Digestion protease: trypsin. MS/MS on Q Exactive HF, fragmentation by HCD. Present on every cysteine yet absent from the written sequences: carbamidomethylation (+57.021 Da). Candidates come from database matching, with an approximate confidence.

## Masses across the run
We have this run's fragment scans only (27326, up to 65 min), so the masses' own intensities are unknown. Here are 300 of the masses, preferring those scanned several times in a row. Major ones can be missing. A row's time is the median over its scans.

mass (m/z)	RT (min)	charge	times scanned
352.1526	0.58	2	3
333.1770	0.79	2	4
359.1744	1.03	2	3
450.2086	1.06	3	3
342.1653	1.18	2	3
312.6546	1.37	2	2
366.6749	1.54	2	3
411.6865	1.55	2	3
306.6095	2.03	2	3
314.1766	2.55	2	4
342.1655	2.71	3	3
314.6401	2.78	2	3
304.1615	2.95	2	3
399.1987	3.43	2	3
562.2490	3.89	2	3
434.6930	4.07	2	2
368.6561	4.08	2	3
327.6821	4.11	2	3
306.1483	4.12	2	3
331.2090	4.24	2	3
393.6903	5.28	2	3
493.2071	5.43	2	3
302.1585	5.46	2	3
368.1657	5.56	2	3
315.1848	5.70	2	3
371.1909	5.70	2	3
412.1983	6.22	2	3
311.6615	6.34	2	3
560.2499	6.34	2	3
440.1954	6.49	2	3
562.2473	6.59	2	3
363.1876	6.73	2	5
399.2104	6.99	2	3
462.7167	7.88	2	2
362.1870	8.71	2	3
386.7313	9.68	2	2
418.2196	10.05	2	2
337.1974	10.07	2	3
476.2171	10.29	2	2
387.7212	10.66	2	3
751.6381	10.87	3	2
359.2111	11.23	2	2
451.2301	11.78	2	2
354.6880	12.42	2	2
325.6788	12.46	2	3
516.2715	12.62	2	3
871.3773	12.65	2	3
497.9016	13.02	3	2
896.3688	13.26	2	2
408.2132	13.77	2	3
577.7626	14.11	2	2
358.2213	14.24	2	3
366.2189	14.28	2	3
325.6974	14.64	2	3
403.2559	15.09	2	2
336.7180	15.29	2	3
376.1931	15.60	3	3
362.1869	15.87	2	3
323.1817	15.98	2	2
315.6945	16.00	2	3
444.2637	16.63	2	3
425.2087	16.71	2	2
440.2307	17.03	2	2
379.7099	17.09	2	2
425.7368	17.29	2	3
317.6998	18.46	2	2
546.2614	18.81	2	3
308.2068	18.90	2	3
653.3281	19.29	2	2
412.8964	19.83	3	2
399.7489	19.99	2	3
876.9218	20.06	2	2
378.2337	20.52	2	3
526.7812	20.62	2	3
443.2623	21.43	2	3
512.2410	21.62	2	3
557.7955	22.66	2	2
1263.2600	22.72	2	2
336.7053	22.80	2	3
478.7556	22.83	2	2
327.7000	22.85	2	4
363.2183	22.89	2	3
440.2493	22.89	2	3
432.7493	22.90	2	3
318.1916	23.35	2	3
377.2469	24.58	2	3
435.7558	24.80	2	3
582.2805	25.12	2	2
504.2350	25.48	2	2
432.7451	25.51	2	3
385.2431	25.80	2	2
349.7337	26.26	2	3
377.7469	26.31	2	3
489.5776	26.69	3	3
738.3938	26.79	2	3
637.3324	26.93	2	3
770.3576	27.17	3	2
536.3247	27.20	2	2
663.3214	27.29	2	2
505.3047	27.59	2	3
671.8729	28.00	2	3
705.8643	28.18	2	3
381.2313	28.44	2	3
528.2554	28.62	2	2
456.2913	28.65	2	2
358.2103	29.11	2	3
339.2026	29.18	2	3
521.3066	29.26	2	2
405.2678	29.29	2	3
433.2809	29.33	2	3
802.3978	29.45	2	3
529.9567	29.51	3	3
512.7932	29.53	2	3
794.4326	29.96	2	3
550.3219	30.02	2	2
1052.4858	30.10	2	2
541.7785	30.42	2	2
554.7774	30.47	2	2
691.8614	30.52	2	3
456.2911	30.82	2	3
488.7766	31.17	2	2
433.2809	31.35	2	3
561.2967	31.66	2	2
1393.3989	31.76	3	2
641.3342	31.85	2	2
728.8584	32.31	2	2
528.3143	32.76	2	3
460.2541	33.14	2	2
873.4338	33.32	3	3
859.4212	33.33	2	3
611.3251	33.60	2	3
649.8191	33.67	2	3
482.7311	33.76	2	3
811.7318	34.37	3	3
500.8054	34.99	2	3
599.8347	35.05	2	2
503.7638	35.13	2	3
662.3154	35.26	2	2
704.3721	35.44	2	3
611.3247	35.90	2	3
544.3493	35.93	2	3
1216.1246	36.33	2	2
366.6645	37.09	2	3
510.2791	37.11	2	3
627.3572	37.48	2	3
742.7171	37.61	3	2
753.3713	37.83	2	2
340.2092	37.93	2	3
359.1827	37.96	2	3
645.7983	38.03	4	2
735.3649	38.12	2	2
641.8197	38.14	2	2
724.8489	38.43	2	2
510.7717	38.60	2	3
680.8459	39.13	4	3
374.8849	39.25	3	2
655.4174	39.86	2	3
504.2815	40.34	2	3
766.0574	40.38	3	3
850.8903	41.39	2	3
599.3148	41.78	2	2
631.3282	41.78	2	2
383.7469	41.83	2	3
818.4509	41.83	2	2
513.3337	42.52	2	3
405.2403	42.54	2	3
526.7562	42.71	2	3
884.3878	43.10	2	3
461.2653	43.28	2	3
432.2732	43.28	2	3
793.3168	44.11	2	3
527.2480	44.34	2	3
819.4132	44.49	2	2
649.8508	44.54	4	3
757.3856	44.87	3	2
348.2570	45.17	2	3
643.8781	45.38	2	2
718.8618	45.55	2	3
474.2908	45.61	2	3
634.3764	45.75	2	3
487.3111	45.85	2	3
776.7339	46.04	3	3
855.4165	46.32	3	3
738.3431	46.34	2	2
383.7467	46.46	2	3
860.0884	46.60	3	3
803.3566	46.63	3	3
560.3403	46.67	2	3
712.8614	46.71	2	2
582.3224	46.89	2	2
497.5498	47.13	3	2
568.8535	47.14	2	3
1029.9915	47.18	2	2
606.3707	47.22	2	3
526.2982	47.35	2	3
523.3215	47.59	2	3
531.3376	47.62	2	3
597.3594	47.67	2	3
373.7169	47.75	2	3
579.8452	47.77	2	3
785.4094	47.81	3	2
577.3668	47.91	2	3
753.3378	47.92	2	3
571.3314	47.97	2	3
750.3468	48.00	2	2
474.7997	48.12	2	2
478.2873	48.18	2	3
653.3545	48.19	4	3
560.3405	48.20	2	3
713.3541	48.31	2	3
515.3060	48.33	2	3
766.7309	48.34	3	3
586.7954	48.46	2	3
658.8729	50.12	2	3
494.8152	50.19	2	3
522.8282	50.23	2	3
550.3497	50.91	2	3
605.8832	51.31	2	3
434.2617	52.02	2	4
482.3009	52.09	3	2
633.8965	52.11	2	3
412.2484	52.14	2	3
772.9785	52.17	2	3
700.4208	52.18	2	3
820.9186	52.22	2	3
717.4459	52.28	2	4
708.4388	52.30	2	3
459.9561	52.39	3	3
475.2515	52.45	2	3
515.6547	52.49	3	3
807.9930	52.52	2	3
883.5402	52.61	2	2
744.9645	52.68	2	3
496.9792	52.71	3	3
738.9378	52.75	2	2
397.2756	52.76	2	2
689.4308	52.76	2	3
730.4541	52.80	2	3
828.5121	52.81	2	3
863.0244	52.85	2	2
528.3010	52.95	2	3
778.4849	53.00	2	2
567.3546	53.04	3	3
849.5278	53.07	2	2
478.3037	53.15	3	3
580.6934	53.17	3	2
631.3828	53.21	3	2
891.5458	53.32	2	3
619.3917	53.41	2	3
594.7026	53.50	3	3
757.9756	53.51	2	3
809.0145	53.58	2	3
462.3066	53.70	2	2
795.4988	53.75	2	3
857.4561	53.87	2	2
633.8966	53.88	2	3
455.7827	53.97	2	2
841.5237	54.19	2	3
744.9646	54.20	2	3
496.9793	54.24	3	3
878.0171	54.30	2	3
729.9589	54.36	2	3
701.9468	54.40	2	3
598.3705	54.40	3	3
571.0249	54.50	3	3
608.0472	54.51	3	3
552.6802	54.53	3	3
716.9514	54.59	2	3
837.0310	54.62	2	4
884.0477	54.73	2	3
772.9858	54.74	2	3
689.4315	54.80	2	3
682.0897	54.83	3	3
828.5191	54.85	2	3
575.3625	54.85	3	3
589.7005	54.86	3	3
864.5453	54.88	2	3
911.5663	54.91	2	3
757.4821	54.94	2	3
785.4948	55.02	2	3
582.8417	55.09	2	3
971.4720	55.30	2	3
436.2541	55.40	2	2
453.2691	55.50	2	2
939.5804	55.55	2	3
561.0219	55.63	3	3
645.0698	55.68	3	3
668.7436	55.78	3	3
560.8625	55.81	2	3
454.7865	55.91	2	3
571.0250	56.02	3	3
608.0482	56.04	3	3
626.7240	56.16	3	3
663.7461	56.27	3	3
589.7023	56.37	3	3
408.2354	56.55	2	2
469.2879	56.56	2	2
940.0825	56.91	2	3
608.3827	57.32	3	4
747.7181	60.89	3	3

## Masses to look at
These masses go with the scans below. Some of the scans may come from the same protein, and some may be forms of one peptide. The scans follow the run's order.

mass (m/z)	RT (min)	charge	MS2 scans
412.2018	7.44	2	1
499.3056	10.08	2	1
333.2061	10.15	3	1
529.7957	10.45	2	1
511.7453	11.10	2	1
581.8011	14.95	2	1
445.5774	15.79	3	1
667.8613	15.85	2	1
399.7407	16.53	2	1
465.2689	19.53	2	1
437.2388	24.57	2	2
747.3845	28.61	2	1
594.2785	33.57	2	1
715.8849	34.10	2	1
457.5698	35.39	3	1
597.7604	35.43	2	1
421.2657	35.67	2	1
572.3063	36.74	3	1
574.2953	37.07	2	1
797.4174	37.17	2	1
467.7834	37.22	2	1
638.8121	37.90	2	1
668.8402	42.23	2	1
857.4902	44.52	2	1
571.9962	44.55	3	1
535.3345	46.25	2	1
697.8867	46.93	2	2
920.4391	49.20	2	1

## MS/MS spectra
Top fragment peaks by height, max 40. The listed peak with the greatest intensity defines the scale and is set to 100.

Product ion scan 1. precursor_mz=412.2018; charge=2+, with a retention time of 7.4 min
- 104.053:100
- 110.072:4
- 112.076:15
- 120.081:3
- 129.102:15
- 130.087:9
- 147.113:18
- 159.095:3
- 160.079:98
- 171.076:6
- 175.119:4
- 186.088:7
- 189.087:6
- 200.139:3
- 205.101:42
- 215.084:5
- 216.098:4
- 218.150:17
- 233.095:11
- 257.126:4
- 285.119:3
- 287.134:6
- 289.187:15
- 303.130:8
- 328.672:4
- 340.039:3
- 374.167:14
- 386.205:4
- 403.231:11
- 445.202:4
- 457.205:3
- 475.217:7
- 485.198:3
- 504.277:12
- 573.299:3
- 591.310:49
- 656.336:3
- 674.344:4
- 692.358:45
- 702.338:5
ID: MTSTNAAK
Probability correct: 0.99
Identified fragments:
immonium M	104.053
y6	591.310
y7	692.358
a2	205.101
y1	147.113
y2	218.150
y1-H2O	129.102
y3	289.187
int(STNA)	374.167
y5	504.277
y4	403.231
b2	233.095
y1-NH3	130.087
int(STN)	303.130
int(NA)	186.088
int(TNA)	287.134
int(TS)	189.087
int(TS-H2O)	171.076
b2-H2O	215.084
int(TN)	216.098
int(NAA)	257.126
y7-H2O	674.344
y4-NH3	386.205
int(STN-H2O)	285.119
y6-H2O	573.299
y2-H2O	200.139

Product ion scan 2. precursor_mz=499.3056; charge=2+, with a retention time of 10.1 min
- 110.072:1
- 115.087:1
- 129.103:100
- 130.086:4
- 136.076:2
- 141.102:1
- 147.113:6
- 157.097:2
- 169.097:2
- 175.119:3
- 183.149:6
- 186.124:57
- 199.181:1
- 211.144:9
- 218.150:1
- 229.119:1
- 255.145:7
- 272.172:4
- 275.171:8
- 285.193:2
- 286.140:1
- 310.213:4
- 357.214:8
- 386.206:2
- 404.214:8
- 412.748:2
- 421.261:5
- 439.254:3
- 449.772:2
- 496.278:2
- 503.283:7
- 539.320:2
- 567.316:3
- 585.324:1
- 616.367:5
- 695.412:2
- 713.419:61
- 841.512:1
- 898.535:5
ID: VGKPLVEGAK
Probability correct: 0.99
Identified fragments:
a2	129.103
y7	713.419
int(GK)	186.124
int(PL)	211.144
y3	275.171
y7++	357.214
y4	404.214
y5	503.283
y1	147.113
int(PL-CO)	183.149
y6	616.367
y9	898.535
y8++	421.261
int(PLV)	310.213
y1-NH3	130.086
int(PLVE)	439.254
int(PLVEGA)	567.316
y9++	449.772
y8-NH3++	412.748
b3	285.193
b2	157.097
y4-H2O	386.206
y7-H2O	695.412
int(PLVEG)	496.278
y2	218.150
y8	841.512
int(VEG)	286.140
int(VE)	229.119

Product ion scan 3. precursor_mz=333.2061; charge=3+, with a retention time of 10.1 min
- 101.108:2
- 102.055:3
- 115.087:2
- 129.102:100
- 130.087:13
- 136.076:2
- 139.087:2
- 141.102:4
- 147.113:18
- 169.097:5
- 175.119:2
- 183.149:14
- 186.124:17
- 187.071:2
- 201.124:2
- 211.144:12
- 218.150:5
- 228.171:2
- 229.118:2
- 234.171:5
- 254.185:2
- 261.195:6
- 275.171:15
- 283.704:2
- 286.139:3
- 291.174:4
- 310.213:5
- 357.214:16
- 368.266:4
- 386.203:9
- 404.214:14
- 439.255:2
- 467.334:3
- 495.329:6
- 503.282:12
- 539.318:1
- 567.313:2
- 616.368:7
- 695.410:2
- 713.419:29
Same neutral mass as scan 2, at another charge and at about the same time. The peaks in common include that scan's y1, y2, y3, y4, y5, y6, y7 and y7++.
ID: VGKPLVEGAK
Probability correct: 0.99
Identified fragments:
a2	129.102
y7	713.419
y1	147.113
int(GK)	186.124
y7++	357.214
y3	275.171
int(PL-CO)	183.149
y4	404.214
y1-NH3	130.087
int(PL)	211.144
y5	503.282
y4-H2O	386.203
y6	616.368
b5	495.329
y2	218.150
int(PLV)	310.213
a5	467.334
immonium E	102.055
int(VEG)	286.139
int(EG)	187.071
y7-H2O	695.410
b2-H2O	139.087
int(PLVEGA)	567.313
int(PLVE)	439.255
int(VE)	229.118
y2-NH3	201.124
immonium K	101.108

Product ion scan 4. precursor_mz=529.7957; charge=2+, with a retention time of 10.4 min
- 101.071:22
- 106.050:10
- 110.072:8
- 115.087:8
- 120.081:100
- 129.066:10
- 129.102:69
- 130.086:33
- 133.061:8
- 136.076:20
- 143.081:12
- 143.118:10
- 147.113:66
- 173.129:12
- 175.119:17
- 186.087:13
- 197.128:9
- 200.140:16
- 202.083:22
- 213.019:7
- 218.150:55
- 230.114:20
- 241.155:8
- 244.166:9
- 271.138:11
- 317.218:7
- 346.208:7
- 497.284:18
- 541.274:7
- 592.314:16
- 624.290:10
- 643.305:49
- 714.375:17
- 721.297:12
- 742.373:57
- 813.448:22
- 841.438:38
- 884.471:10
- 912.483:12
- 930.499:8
ID: LRDEEVVAK
Probability correct: 0.98
Identified fragments:
y1-H2O	129.102
y1	147.113
b6	742.373
y2	218.150
b5	643.305
b7	841.438
y1-NH3	130.086
a7	813.448
a6	714.375
y2-H2O	200.140
b8	912.483
y3	317.218

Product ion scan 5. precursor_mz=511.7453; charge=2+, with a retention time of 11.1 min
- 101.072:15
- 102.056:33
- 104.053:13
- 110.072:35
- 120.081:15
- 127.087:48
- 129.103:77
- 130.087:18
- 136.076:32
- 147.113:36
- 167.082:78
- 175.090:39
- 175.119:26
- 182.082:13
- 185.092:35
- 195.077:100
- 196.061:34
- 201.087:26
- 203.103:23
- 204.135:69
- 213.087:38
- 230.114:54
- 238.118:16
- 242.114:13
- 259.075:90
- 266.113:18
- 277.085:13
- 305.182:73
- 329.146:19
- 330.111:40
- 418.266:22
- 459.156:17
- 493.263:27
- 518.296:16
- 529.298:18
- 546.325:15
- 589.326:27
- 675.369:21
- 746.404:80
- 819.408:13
ID: EM(ox)AEQLTGK
Probability correct: 0.99
Identified fragments:
b2-H2O	259.075
y7	746.404
y1-H2O	129.103
y3	305.182
y2	204.135
b3-H2O	330.111
b2-CH4SO	213.087
y1	147.113
a1	102.056
int(AE)	201.087
y4	418.266
y6	675.369
int(AEQ)	329.146
y1-NH3	130.087
y5-NH3	529.298
b4-H2O	459.156
immonium Q	101.072
y5	546.325
immonium M	104.053
b2	277.085

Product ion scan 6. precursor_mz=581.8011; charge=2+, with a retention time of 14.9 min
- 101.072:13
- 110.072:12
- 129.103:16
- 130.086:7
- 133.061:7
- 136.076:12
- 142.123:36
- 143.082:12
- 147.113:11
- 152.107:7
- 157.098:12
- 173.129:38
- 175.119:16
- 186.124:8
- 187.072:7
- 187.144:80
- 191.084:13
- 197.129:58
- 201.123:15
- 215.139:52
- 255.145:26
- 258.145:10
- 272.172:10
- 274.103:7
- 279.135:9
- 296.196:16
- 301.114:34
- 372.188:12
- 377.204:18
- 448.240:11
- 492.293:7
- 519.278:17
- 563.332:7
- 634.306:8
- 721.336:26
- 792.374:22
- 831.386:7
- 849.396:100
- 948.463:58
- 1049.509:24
ID: ITVGASDAATEK
Probability correct: 0.99
Identified fragments:
y9	849.396
a2	187.144
b2-H2O	197.129
y10	948.463
b2	215.139
int(TV-CO)	173.129
y7	721.336
y11	1049.509
y8	792.374
y3	377.204
y5	519.278
y1-H2O	129.103
b3-H2O	296.196
int(TV)	201.123
int(VG)	157.098
int(AA)	143.082
y1	147.113
y4	448.240
y2-H2O	258.145
y6	634.306
int(DA)	187.072
y9-H2O	831.386
int(ASD)	274.103
y1-NH3	130.086

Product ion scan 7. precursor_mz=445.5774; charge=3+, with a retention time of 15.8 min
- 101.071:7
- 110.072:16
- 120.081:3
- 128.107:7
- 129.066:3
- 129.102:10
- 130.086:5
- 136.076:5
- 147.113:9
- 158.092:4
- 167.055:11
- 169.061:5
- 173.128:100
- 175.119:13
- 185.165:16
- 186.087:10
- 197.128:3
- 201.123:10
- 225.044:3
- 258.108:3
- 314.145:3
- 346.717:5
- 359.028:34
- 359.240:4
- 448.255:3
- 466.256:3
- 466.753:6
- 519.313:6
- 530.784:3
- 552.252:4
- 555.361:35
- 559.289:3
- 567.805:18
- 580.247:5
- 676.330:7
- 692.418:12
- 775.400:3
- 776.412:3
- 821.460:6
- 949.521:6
ID: SIGQQEHPVAIR
Probability correct: 0.99
Identified fragments:
a2	173.128
y5	555.361
y10++	567.805
immonium H	110.072
y1	175.119
y6	692.418
b2	201.123
int(GQ)	186.087
immonium Q	101.071
y7	821.460
y8	949.521
y8-NH3++	466.753
y6++	346.717
y1-NH3	158.092
y3	359.240
int(GQQ)	314.145
y10-NH3++	559.289
y9-NH3++	530.784
int(PV)	197.128
y8-H2O++	466.256
int(QE)	258.108

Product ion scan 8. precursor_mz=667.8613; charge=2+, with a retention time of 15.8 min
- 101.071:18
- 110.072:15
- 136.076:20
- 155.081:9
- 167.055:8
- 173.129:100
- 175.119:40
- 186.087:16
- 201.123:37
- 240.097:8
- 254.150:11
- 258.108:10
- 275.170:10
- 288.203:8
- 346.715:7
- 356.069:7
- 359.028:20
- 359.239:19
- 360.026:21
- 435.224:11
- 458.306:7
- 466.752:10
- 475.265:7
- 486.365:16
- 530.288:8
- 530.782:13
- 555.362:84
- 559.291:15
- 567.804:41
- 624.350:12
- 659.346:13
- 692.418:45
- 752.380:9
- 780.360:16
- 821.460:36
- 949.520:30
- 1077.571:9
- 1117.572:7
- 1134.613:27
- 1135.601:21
The same neutral mass as scan 7, at another charge and at about the same time. Shared peaks include that scan's y1, y3, y5, y6, y6++, y7, y8 and y10++.
ID: SIGQQEHPVAIR
Probability correct: 0.99
Identified fragments:
a2	173.129
y5	555.362
y6	692.418
y10++	567.804
y1	175.119
b2	201.123
y7	821.460
y8	949.520
y10	1134.613
y3	359.239
immonium Q	101.071
int(GQ)	186.087
b7	780.360
y10-NH3++	559.291
immonium H	110.072
prec-NH3++	659.346
y9-NH3++	530.782
y11++	624.350
y8-NH3++	466.752
int(QE)	258.108
y9	1077.571
y2	288.203
int(QE-H2O)	240.097
y9-H2O++	530.288
y8++	475.265
y6++	346.715
y4	458.306
y10-NH3	1117.572

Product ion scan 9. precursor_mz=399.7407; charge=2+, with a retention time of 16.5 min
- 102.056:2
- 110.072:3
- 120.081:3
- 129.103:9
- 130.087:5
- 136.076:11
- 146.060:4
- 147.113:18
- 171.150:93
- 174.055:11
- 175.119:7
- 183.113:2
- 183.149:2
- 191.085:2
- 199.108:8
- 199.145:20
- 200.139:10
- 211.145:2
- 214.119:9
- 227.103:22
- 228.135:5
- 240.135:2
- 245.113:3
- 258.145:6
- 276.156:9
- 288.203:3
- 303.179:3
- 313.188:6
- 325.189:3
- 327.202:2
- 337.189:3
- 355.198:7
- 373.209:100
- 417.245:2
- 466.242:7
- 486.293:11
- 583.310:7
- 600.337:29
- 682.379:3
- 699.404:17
ID: VVNLPEK
Probability correct: 0.99
Identified fragments:
y3	373.209
a2	171.150
y5	600.337
int(PE)	227.103
b2	199.145
y1	147.113
y6	699.404
y4	486.293
int(NL-CO)	200.139
y1-H2O	129.103
y2	276.156
int(VN)	214.119
int(PE-CO)	199.108
y5-NH3	583.310
y3-H2O	355.198
y2-H2O	258.145
b3	313.188
y1-NH3	130.087
int(NL)	228.135
int(NLP)	325.189
y6-NH3	682.379
immonium E	102.056
int(LP)	211.145
int(LP-CO)	183.149
int(VNL)	327.202

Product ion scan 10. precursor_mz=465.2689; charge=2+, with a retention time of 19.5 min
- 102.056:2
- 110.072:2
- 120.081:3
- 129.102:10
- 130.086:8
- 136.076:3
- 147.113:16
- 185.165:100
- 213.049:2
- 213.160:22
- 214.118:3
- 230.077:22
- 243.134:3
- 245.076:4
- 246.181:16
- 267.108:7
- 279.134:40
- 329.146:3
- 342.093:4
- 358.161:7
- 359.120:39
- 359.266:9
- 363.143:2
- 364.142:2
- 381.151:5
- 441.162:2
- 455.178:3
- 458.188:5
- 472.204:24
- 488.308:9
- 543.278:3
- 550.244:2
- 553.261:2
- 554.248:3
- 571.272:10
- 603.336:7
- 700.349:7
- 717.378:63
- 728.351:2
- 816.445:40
ID: IVNDELVK
Probability correct: 0.99
Identified fragments:
a2	185.165
y6	717.378
y7	816.445
int(NDE)	359.120
int(NDEL)	472.204
int(ND)	230.077
b2	213.160
y2	246.181
y1	147.113
b5	571.272
y1-H2O	129.102
y4	488.308
y3	359.266
y1-NH3	130.086
y6-NH3	700.349
y5	603.336
int(DEL)	358.161
int(VNDE)	458.188
int(DE)	245.076
a5	543.278
int(VND)	329.146
int(VN)	214.118
int(EL)	243.134
b5-NH3	554.248
immonium E	102.056
b5-H2O	553.261

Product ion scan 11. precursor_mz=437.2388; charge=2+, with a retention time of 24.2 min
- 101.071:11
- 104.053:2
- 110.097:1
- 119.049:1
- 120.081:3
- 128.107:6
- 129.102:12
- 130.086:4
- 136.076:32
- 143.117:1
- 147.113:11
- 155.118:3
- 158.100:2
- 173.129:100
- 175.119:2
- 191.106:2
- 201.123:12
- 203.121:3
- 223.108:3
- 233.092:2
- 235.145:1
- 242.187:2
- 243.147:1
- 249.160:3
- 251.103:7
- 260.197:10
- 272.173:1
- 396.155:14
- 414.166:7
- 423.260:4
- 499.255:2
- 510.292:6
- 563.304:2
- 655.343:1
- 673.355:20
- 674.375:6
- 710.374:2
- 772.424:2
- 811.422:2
ID: TVYSYIK
Probability correct: 0.99
Identified fragments:
a2	173.129
immonium Y	136.076
y5	673.355
int(YSY-H2O)	396.155
b2	201.123
y1-H2O	129.102
y1	147.113
y2	260.197
int(YS)	251.103
int(YSY)	414.166
y4	510.292
y3	423.260
y1-NH3	130.086
int(YS-CO)	223.108
y6	772.424
int(YS-H2O)	233.092
y2-H2O	242.187
y5-H2O	655.343

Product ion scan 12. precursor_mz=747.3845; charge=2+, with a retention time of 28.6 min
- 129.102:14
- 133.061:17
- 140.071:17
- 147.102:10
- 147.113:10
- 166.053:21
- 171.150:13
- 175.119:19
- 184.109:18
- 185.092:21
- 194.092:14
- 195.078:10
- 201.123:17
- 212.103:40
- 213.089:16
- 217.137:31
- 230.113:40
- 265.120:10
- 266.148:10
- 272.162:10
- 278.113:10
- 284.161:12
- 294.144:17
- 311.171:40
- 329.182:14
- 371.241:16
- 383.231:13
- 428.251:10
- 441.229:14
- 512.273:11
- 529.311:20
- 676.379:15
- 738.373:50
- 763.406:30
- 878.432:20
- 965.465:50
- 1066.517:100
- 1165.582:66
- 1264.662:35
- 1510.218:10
ID: QTVVTSDSFGTPVR
Probability correct: 0.99
Identified fragments:
y10	1066.517
y11	1165.582
prec-H2O++	738.373
b9	965.465
b3-H2O	311.171
b2-H2O	212.103
b2	230.113
y12	1264.662
y7	763.406
y8	878.432
y5	529.311
y1	175.119
int(TV)	201.123
y3	371.241
b2-NH3	213.089
y6	676.379
b3	329.182
b5-NH3	512.273
b4	428.251

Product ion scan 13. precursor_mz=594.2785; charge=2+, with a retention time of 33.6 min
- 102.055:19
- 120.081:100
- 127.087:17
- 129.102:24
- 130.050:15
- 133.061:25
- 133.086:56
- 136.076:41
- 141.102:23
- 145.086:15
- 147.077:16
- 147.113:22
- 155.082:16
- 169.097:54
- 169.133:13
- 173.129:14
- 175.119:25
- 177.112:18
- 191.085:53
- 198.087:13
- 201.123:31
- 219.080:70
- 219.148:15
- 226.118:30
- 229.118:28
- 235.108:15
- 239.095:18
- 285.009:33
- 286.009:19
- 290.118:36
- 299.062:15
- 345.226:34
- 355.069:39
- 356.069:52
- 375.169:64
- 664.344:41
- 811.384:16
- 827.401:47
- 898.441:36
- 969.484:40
ID: M(ox)AAAYGFDIGR
Probability correct: 0.99
Identified fragments:
immonium F	120.081
b2	219.080
a2	191.085
y7	827.401
immonium Y	136.076
y6	664.344
y9	969.484
y8	898.441
b3	290.118
y3	345.226
int(DI-CO)	201.123
b3-CH4SO	226.118
int(DI)	229.118
y1	175.119
b2-CH4SO	155.082
int(AY)	235.108

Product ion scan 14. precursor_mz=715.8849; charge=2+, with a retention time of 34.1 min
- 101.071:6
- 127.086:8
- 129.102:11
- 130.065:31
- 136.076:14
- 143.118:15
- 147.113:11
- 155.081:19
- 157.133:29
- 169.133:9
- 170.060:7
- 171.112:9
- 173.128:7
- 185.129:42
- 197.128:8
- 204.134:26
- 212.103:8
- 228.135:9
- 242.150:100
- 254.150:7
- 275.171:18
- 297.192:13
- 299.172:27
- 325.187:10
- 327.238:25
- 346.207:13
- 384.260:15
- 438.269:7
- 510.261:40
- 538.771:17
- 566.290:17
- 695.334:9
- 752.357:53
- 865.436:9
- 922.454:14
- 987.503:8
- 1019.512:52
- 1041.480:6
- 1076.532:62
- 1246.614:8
ID: IAGLGPGIGEGYAAGK
Probability correct: 0.99
Identified fragments:
b3	242.150
y12	1076.532
y8	752.357
y11	1019.512
b2	185.129
y11++	510.261
a2	157.133
int(AGLG)	299.172
y2	204.134
int(GP)	155.081
y3	275.171
y6	566.290
y12++	538.771
int(GL-CO)	143.118
immonium Y	136.076
y10	922.454
y4	346.207
y1	147.113
y1-H2O	129.102
int(GLGP)	325.187
y9	865.436
y7	695.334
int(GL)	171.112
int(GLG)	228.135
int(GP-CO)	127.086
int(GPG)	212.103

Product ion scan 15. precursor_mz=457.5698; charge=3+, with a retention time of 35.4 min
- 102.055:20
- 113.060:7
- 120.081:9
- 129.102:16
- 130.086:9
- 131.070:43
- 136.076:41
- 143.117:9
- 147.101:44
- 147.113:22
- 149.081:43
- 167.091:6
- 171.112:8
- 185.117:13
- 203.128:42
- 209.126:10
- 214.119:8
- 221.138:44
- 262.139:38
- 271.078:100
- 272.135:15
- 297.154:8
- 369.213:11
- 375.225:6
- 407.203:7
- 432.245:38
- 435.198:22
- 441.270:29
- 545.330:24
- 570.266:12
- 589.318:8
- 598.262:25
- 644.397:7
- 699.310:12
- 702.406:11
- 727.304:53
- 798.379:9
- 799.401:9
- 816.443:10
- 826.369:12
ID: RDYYEVLGIDK
Probability correct: 0.99
Identified fragments:
b5	727.304
immonium Y	136.076
y2	262.139
y4	432.245
b4	598.262
y5	545.330
y1	147.113
b3	435.198
immonium E	102.055
y1-H2O	129.102
b2	272.135
b6	826.369
a4	570.266
a5	699.310
y1-NH3	130.086
a6	798.379
y6	644.397
a3	407.203
y3	375.225

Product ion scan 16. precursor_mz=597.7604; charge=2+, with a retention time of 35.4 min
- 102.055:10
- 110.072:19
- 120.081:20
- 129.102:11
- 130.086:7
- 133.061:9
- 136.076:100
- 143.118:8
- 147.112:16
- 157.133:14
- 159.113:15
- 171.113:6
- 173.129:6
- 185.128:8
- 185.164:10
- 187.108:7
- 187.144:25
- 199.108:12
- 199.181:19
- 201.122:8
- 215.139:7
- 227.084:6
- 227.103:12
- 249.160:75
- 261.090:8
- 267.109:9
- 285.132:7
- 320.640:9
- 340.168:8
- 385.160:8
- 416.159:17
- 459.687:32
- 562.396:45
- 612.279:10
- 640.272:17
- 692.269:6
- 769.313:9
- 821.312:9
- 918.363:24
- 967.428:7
ID: YIPEEFHEM
Probability correct: 0.99
Identified fragments:
immonium Y	136.076
a2	249.160
y7++	459.687
y7	918.363
immonium F	120.081
immonium H	110.072
y3	416.159
int(PEEFH)	640.272
int(PE-CO)	199.108
int(PE)	227.103
immonium E	102.055
int(PEEFHE)	769.313
y6	821.312
int(HE)	267.109
y2-H2O	261.090
int(FH)	285.132
y5	692.269

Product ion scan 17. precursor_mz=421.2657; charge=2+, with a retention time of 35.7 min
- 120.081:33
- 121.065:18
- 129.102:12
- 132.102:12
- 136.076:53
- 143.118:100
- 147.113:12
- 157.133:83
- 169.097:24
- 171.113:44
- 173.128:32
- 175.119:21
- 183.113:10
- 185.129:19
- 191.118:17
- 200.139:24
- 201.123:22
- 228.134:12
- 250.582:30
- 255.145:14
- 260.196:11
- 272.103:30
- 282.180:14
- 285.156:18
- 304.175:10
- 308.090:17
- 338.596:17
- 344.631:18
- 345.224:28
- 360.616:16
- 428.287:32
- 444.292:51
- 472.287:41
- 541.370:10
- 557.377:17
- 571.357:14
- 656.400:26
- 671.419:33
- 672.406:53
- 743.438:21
ID: GLNIVGLR
Probability correct: 0.98
Identified fragments:
a2	143.118
y4	444.292
b2	171.113
y6	671.419
y3	345.224
y1	175.119
b3	285.156
y5	557.377

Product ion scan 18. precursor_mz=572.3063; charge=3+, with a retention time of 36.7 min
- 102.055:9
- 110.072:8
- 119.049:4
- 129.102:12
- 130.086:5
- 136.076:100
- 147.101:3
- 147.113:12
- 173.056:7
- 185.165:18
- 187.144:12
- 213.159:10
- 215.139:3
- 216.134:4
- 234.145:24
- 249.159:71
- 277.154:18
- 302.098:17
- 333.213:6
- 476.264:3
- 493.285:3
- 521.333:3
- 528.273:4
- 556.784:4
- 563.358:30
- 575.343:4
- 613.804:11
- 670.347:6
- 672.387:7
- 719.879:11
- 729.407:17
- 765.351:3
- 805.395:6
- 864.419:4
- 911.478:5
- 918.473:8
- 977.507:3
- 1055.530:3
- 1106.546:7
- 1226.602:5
ID: YIVINGHLDDIEVSK
Probability correct: 0.99
Identified fragments:
immonium Y	136.076
a2	249.159
y2	234.145
int(IV-CO)	185.165
b2	277.154
y1-H2O	129.102
y1	147.113
y11++	613.804
y13++	719.879
int(IV)	213.159
immonium E	102.055
immonium H	110.072
y8	918.473
y7	805.395
y12++	670.347
y3	333.213
y1-NH3	130.086
y11	1226.602
y9++	528.273
y10++	556.784
y2-H2O	216.134
y5	575.343
y9	1055.530

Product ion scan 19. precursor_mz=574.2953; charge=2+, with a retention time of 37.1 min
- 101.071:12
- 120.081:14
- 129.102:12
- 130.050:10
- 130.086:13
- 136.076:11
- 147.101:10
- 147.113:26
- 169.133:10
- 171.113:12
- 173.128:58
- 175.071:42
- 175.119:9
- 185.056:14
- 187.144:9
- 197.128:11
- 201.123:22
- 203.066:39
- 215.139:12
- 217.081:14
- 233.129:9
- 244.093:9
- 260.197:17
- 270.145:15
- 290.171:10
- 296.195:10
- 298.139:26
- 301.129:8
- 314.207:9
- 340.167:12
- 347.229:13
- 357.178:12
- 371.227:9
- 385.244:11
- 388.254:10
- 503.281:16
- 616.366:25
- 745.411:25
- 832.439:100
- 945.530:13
ID: DSLSELDQLK
Probability correct: 0.99
Identified fragments:
y7	832.439
int(SL-CO)	173.128
a2	175.071
b2	203.066
b3-H2O	298.139
y1	147.113
y6	745.411
y5	616.366
int(SL)	201.123
y2	260.197
y4	503.281
int(SE)	217.081
b2-H2O	185.056
y8	945.530
y1-NH3	130.086
y1-H2O	129.102
immonium Q	101.071
int(LDQ)	357.178
y3	388.254
y3-NH3	371.227
int(DQ)	244.093

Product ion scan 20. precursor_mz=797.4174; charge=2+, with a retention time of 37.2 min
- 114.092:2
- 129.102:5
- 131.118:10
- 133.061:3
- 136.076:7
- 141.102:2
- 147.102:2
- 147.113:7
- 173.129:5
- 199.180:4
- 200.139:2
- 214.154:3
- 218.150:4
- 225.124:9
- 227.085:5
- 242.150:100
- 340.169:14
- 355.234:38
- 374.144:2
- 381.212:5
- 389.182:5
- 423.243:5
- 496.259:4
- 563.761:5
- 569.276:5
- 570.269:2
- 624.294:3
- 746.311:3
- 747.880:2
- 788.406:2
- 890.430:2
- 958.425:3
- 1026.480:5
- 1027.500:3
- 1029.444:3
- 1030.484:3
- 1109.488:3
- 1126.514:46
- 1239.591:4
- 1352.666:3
ID: LQIIPAGNYNEAYK
Probability correct: 0.98
Identified fragments:
b2	242.150
y10	1126.514
b3	355.234
b2-NH3	225.124
y1	147.113
immonium Y	136.076
y3	381.212
y10++	563.761
y1-H2O	129.102
y11	1239.591
y12	1352.666
y8	958.425
y10-NH3	1109.488
a2	214.154
y5	624.294
prec-H2O++	788.406

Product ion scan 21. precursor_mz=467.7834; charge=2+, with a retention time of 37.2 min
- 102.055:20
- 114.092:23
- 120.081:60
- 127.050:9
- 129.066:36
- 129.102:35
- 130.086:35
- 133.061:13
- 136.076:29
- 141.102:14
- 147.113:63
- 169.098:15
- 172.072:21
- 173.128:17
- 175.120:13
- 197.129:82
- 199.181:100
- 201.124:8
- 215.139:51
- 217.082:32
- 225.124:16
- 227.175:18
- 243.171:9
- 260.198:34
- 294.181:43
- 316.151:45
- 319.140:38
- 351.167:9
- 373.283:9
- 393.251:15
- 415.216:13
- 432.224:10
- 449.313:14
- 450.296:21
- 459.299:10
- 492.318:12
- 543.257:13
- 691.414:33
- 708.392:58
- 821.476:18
ID: LLSEVVFK
Probability correct: 0.99
Identified fragments:
a2	199.181
y1	147.113
immonium F	120.081
y6	708.392
int(SEV)	316.151
y2	294.181
y1-H2O	129.102
y1-NH3	130.086
immonium E	102.055
y7	821.476
b2	227.175
y3	393.251
int(SEVV)	415.216
y4	492.318

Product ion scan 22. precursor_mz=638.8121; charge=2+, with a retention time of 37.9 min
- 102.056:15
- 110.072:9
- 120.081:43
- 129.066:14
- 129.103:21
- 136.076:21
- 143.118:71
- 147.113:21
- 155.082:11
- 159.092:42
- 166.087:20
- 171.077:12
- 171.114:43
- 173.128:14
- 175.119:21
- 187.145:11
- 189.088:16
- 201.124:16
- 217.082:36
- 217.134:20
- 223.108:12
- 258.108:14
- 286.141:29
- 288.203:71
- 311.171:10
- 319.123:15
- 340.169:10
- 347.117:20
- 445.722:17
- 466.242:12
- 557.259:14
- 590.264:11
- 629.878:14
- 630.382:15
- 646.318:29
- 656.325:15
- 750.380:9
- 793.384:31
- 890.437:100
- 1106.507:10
ID: GLDTPFGADDIR
Probability correct: 0.99
Identified fragments:
y8	890.437
a2	143.118
y2	288.203
b2	171.114
immonium F	120.081
int(DT)	217.082
y7	793.384
b3	286.141
y6	646.318
y1	175.119
y8++	445.722
int(DT-CO)	189.088
int(GA)	129.066
y10	1106.507

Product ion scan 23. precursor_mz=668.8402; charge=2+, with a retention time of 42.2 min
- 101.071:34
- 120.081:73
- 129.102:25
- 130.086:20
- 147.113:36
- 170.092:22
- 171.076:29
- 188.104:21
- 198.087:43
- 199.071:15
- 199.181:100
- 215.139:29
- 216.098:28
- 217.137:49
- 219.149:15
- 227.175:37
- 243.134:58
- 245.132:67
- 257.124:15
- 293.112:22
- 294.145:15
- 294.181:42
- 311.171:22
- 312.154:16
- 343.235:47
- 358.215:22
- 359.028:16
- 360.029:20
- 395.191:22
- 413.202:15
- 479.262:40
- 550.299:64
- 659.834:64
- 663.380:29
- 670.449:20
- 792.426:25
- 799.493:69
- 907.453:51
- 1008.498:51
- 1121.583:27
ID: QSLTDEIAGQFK
Probability correct: 0.99
Identified fragments:
immonium F	120.081
prec-H2O++	659.834
y5	550.299
int(EI)	243.134
y8	907.453
y9	1008.498
b2-H2O	198.087
y2	294.181
y4	479.262
y1	147.113
a1	101.071
int(LT)	215.139
y6	663.380
b2	216.098
y10	1121.583
y7	792.426
y1-H2O	129.102
b3-H2O	311.171
a2	188.104
y1-NH3	130.086
b3-NH3	312.154
b4-NH3	413.202
int(AGQ)	257.124
b2-NH3	199.071

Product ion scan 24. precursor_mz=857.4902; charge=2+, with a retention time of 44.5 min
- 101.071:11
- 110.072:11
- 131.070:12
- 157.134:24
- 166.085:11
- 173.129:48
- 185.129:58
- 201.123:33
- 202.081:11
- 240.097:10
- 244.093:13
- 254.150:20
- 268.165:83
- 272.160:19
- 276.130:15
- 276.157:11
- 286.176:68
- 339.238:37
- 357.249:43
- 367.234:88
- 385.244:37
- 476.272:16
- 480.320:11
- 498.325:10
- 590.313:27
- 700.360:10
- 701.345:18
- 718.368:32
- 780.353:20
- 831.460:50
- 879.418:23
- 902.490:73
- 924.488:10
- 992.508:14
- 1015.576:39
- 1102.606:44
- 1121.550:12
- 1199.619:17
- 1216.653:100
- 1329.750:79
ID: LATVINSLALQNSIEK
Probability correct: 0.99
Identified fragments:
y11	1216.653
b4-H2O	367.234
b3-H2O	268.165
y12	1329.750
y8	902.490
b3	286.176
b2	185.129
y7	831.460
int(TV-CO)	173.129
y10	1102.606
a4	357.249
y9	1015.576
b4	385.244
int(TV)	201.123
y6	718.368
y5	590.313
a2	157.134
int(ATV-H2O)	254.150
int(ATV)	272.160
y6-NH3	701.345
y11-NH3	1199.619
y4	476.272
int(NS)	202.081
immonium Q	101.071
y2	276.157
b5-H2O	480.320
b5	498.325
y6-H2O	700.360

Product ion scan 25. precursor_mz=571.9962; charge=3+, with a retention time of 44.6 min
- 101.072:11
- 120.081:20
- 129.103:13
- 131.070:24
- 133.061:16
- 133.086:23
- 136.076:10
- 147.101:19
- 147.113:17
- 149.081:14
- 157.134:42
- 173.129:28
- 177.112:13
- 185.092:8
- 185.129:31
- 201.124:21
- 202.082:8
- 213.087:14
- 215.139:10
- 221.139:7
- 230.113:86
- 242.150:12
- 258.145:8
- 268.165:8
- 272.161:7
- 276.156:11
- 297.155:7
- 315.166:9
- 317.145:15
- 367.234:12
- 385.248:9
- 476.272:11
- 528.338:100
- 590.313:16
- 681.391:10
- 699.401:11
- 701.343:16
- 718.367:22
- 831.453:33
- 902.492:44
Same neutral mass as scan 24, at another charge and at about the same time. The peaks in common include scan 24's b2, b4, y2, y4, y5, y6, y7 and y8.
ID: LATVINSLALQNSIEK
Probability correct: 0.99
Identified fragments:
y8	902.492
a2	157.134
y7	831.453
b2	185.129
y6	718.367
y1	147.113
y6-NH3	701.343
y5	590.313
y1-H2O	129.103
b4-H2O	367.234
y4	476.272
b7	699.401
immonium Q	101.072
y2	276.156
b7-H2O	681.391
b4	385.248
int(INS)	315.166
b3-H2O	268.165
y2-H2O	258.145
int(INS-H2O)	297.155
int(ATV)	272.161

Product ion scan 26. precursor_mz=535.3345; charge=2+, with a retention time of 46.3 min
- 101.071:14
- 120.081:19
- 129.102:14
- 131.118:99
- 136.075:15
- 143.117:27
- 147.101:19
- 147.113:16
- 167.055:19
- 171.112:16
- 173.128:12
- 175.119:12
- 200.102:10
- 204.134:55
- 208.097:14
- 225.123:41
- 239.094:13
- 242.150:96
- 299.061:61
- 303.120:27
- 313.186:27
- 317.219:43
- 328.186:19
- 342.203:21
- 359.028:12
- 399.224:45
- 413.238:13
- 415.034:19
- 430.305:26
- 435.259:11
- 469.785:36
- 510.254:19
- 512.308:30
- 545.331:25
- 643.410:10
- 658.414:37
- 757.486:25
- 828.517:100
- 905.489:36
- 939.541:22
ID: IQAVLDILGK
Probability correct: 0.99
Identified fragments:
y8	828.517
b2	242.150
y2	204.134
int(AVLD)	399.224
y3	317.219
b2-NH3	225.123
y6	658.414
y9-H2O++	469.785
int(AV-CO)	143.117
b3	313.186
y4	430.305
y5	545.331
y7	757.486
y9-NH3	939.541
int(LDI)	342.203
int(VLD)	328.186
y1	147.113
int(AV)	171.112
y1-H2O	129.102
immonium Q	101.071
int(QA)	200.102

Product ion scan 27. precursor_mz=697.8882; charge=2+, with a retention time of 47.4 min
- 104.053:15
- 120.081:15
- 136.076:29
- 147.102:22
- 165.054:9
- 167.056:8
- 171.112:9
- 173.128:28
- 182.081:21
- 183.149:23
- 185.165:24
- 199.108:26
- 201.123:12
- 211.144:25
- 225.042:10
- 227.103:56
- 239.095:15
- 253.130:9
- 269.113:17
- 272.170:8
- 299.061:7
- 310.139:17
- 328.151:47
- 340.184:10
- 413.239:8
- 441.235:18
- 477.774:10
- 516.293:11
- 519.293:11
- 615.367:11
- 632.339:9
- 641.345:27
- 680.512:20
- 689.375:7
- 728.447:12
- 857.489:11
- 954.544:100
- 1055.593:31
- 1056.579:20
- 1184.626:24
ID: LPETPELVLMPR
Probability correct: 0.99
Identified fragments:
y8	954.544
int(PE)	227.103
int(PET)	328.151
y9	1055.593
y11++	641.345
int(TP)	199.108
b2	211.144
y10	1184.626
a2	183.149
b4	441.235
int(PET-H2O)	310.139
immonium M	104.053
y6	728.447
y5	615.367
y7	857.489
y4	516.293
y9-H2O++	519.293
y8++	477.774
b3	340.184
y11-H2O++	632.339
int(TP-CO)	171.112
y2	272.170
a4	413.239
prec-NH3++	689.375

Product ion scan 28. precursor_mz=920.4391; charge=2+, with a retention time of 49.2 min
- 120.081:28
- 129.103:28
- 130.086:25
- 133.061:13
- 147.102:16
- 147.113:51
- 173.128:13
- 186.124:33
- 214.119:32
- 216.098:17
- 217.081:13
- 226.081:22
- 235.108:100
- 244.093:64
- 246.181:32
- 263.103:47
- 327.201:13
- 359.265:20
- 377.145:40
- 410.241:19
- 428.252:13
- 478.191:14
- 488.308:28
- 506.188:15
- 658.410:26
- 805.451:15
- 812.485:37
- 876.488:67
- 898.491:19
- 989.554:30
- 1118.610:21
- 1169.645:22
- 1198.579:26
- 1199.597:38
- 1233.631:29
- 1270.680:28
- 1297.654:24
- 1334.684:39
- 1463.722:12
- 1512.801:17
ID: DFNETDEIAM(ox)GIEIVK
Probability correct: 0.99
Identified fragments:
a2	235.108
y8	876.488
int(NE)	244.093
y1	147.113
b2	263.103
b3	377.145
y12	1334.684
y8-CH4SO	812.485
y2	246.181
y11	1233.631
y4	488.308
y12-CH4SO	1270.680
y1-H2O	129.103
immonium F	120.081
y6	658.410
y1-NH3	130.086
y11-CH4SO	1169.645
int(NE-H2O)	226.081
y10	1118.610
y3	359.265
int(NE-CO)	216.098
y7	805.451
b4	506.188
a4	478.191
int(TD)	217.081
y13	1463.722

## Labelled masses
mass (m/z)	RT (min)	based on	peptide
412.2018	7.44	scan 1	MTSTNAAK
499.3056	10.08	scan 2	VGKPLVEGAK
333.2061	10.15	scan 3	VGKPLVEGAK
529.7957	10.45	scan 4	LRDEEVVAK
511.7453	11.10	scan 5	EM(ox)AEQLTGK
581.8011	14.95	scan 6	ITVGASDAATEK
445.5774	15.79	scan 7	SIGQQEHPVAIR
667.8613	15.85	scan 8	SIGQQEHPVAIR
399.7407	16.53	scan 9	VVNLPEK
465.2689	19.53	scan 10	IVNDELVK
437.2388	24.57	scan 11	TVYSYIK
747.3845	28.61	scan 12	QTVVTSDSFGTPVR
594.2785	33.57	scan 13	M(ox)AAAYGFDIGR
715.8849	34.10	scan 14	IAGLGPGIGEGYAAGK
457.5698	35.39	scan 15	RDYYEVLGIDK
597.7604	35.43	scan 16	YIPEEFHEM
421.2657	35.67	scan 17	GLNIVGLR
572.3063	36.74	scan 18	YIVINGHLDDIEVSK
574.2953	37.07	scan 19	DSLSELDQLK
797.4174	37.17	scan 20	LQIIPAGNYNEAYK
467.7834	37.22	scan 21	LLSEVVFK
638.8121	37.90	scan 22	GLDTPFGADDIR
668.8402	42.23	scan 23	QSLTDEIAGQFK
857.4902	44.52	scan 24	LATVINSLALQNSIEK
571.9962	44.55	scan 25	LATVINSLALQNSIEK
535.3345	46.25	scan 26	IQAVLDILGK
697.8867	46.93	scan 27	LPETPELVLMPR
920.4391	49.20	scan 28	DFNETDEIAM(ox)GIEIVK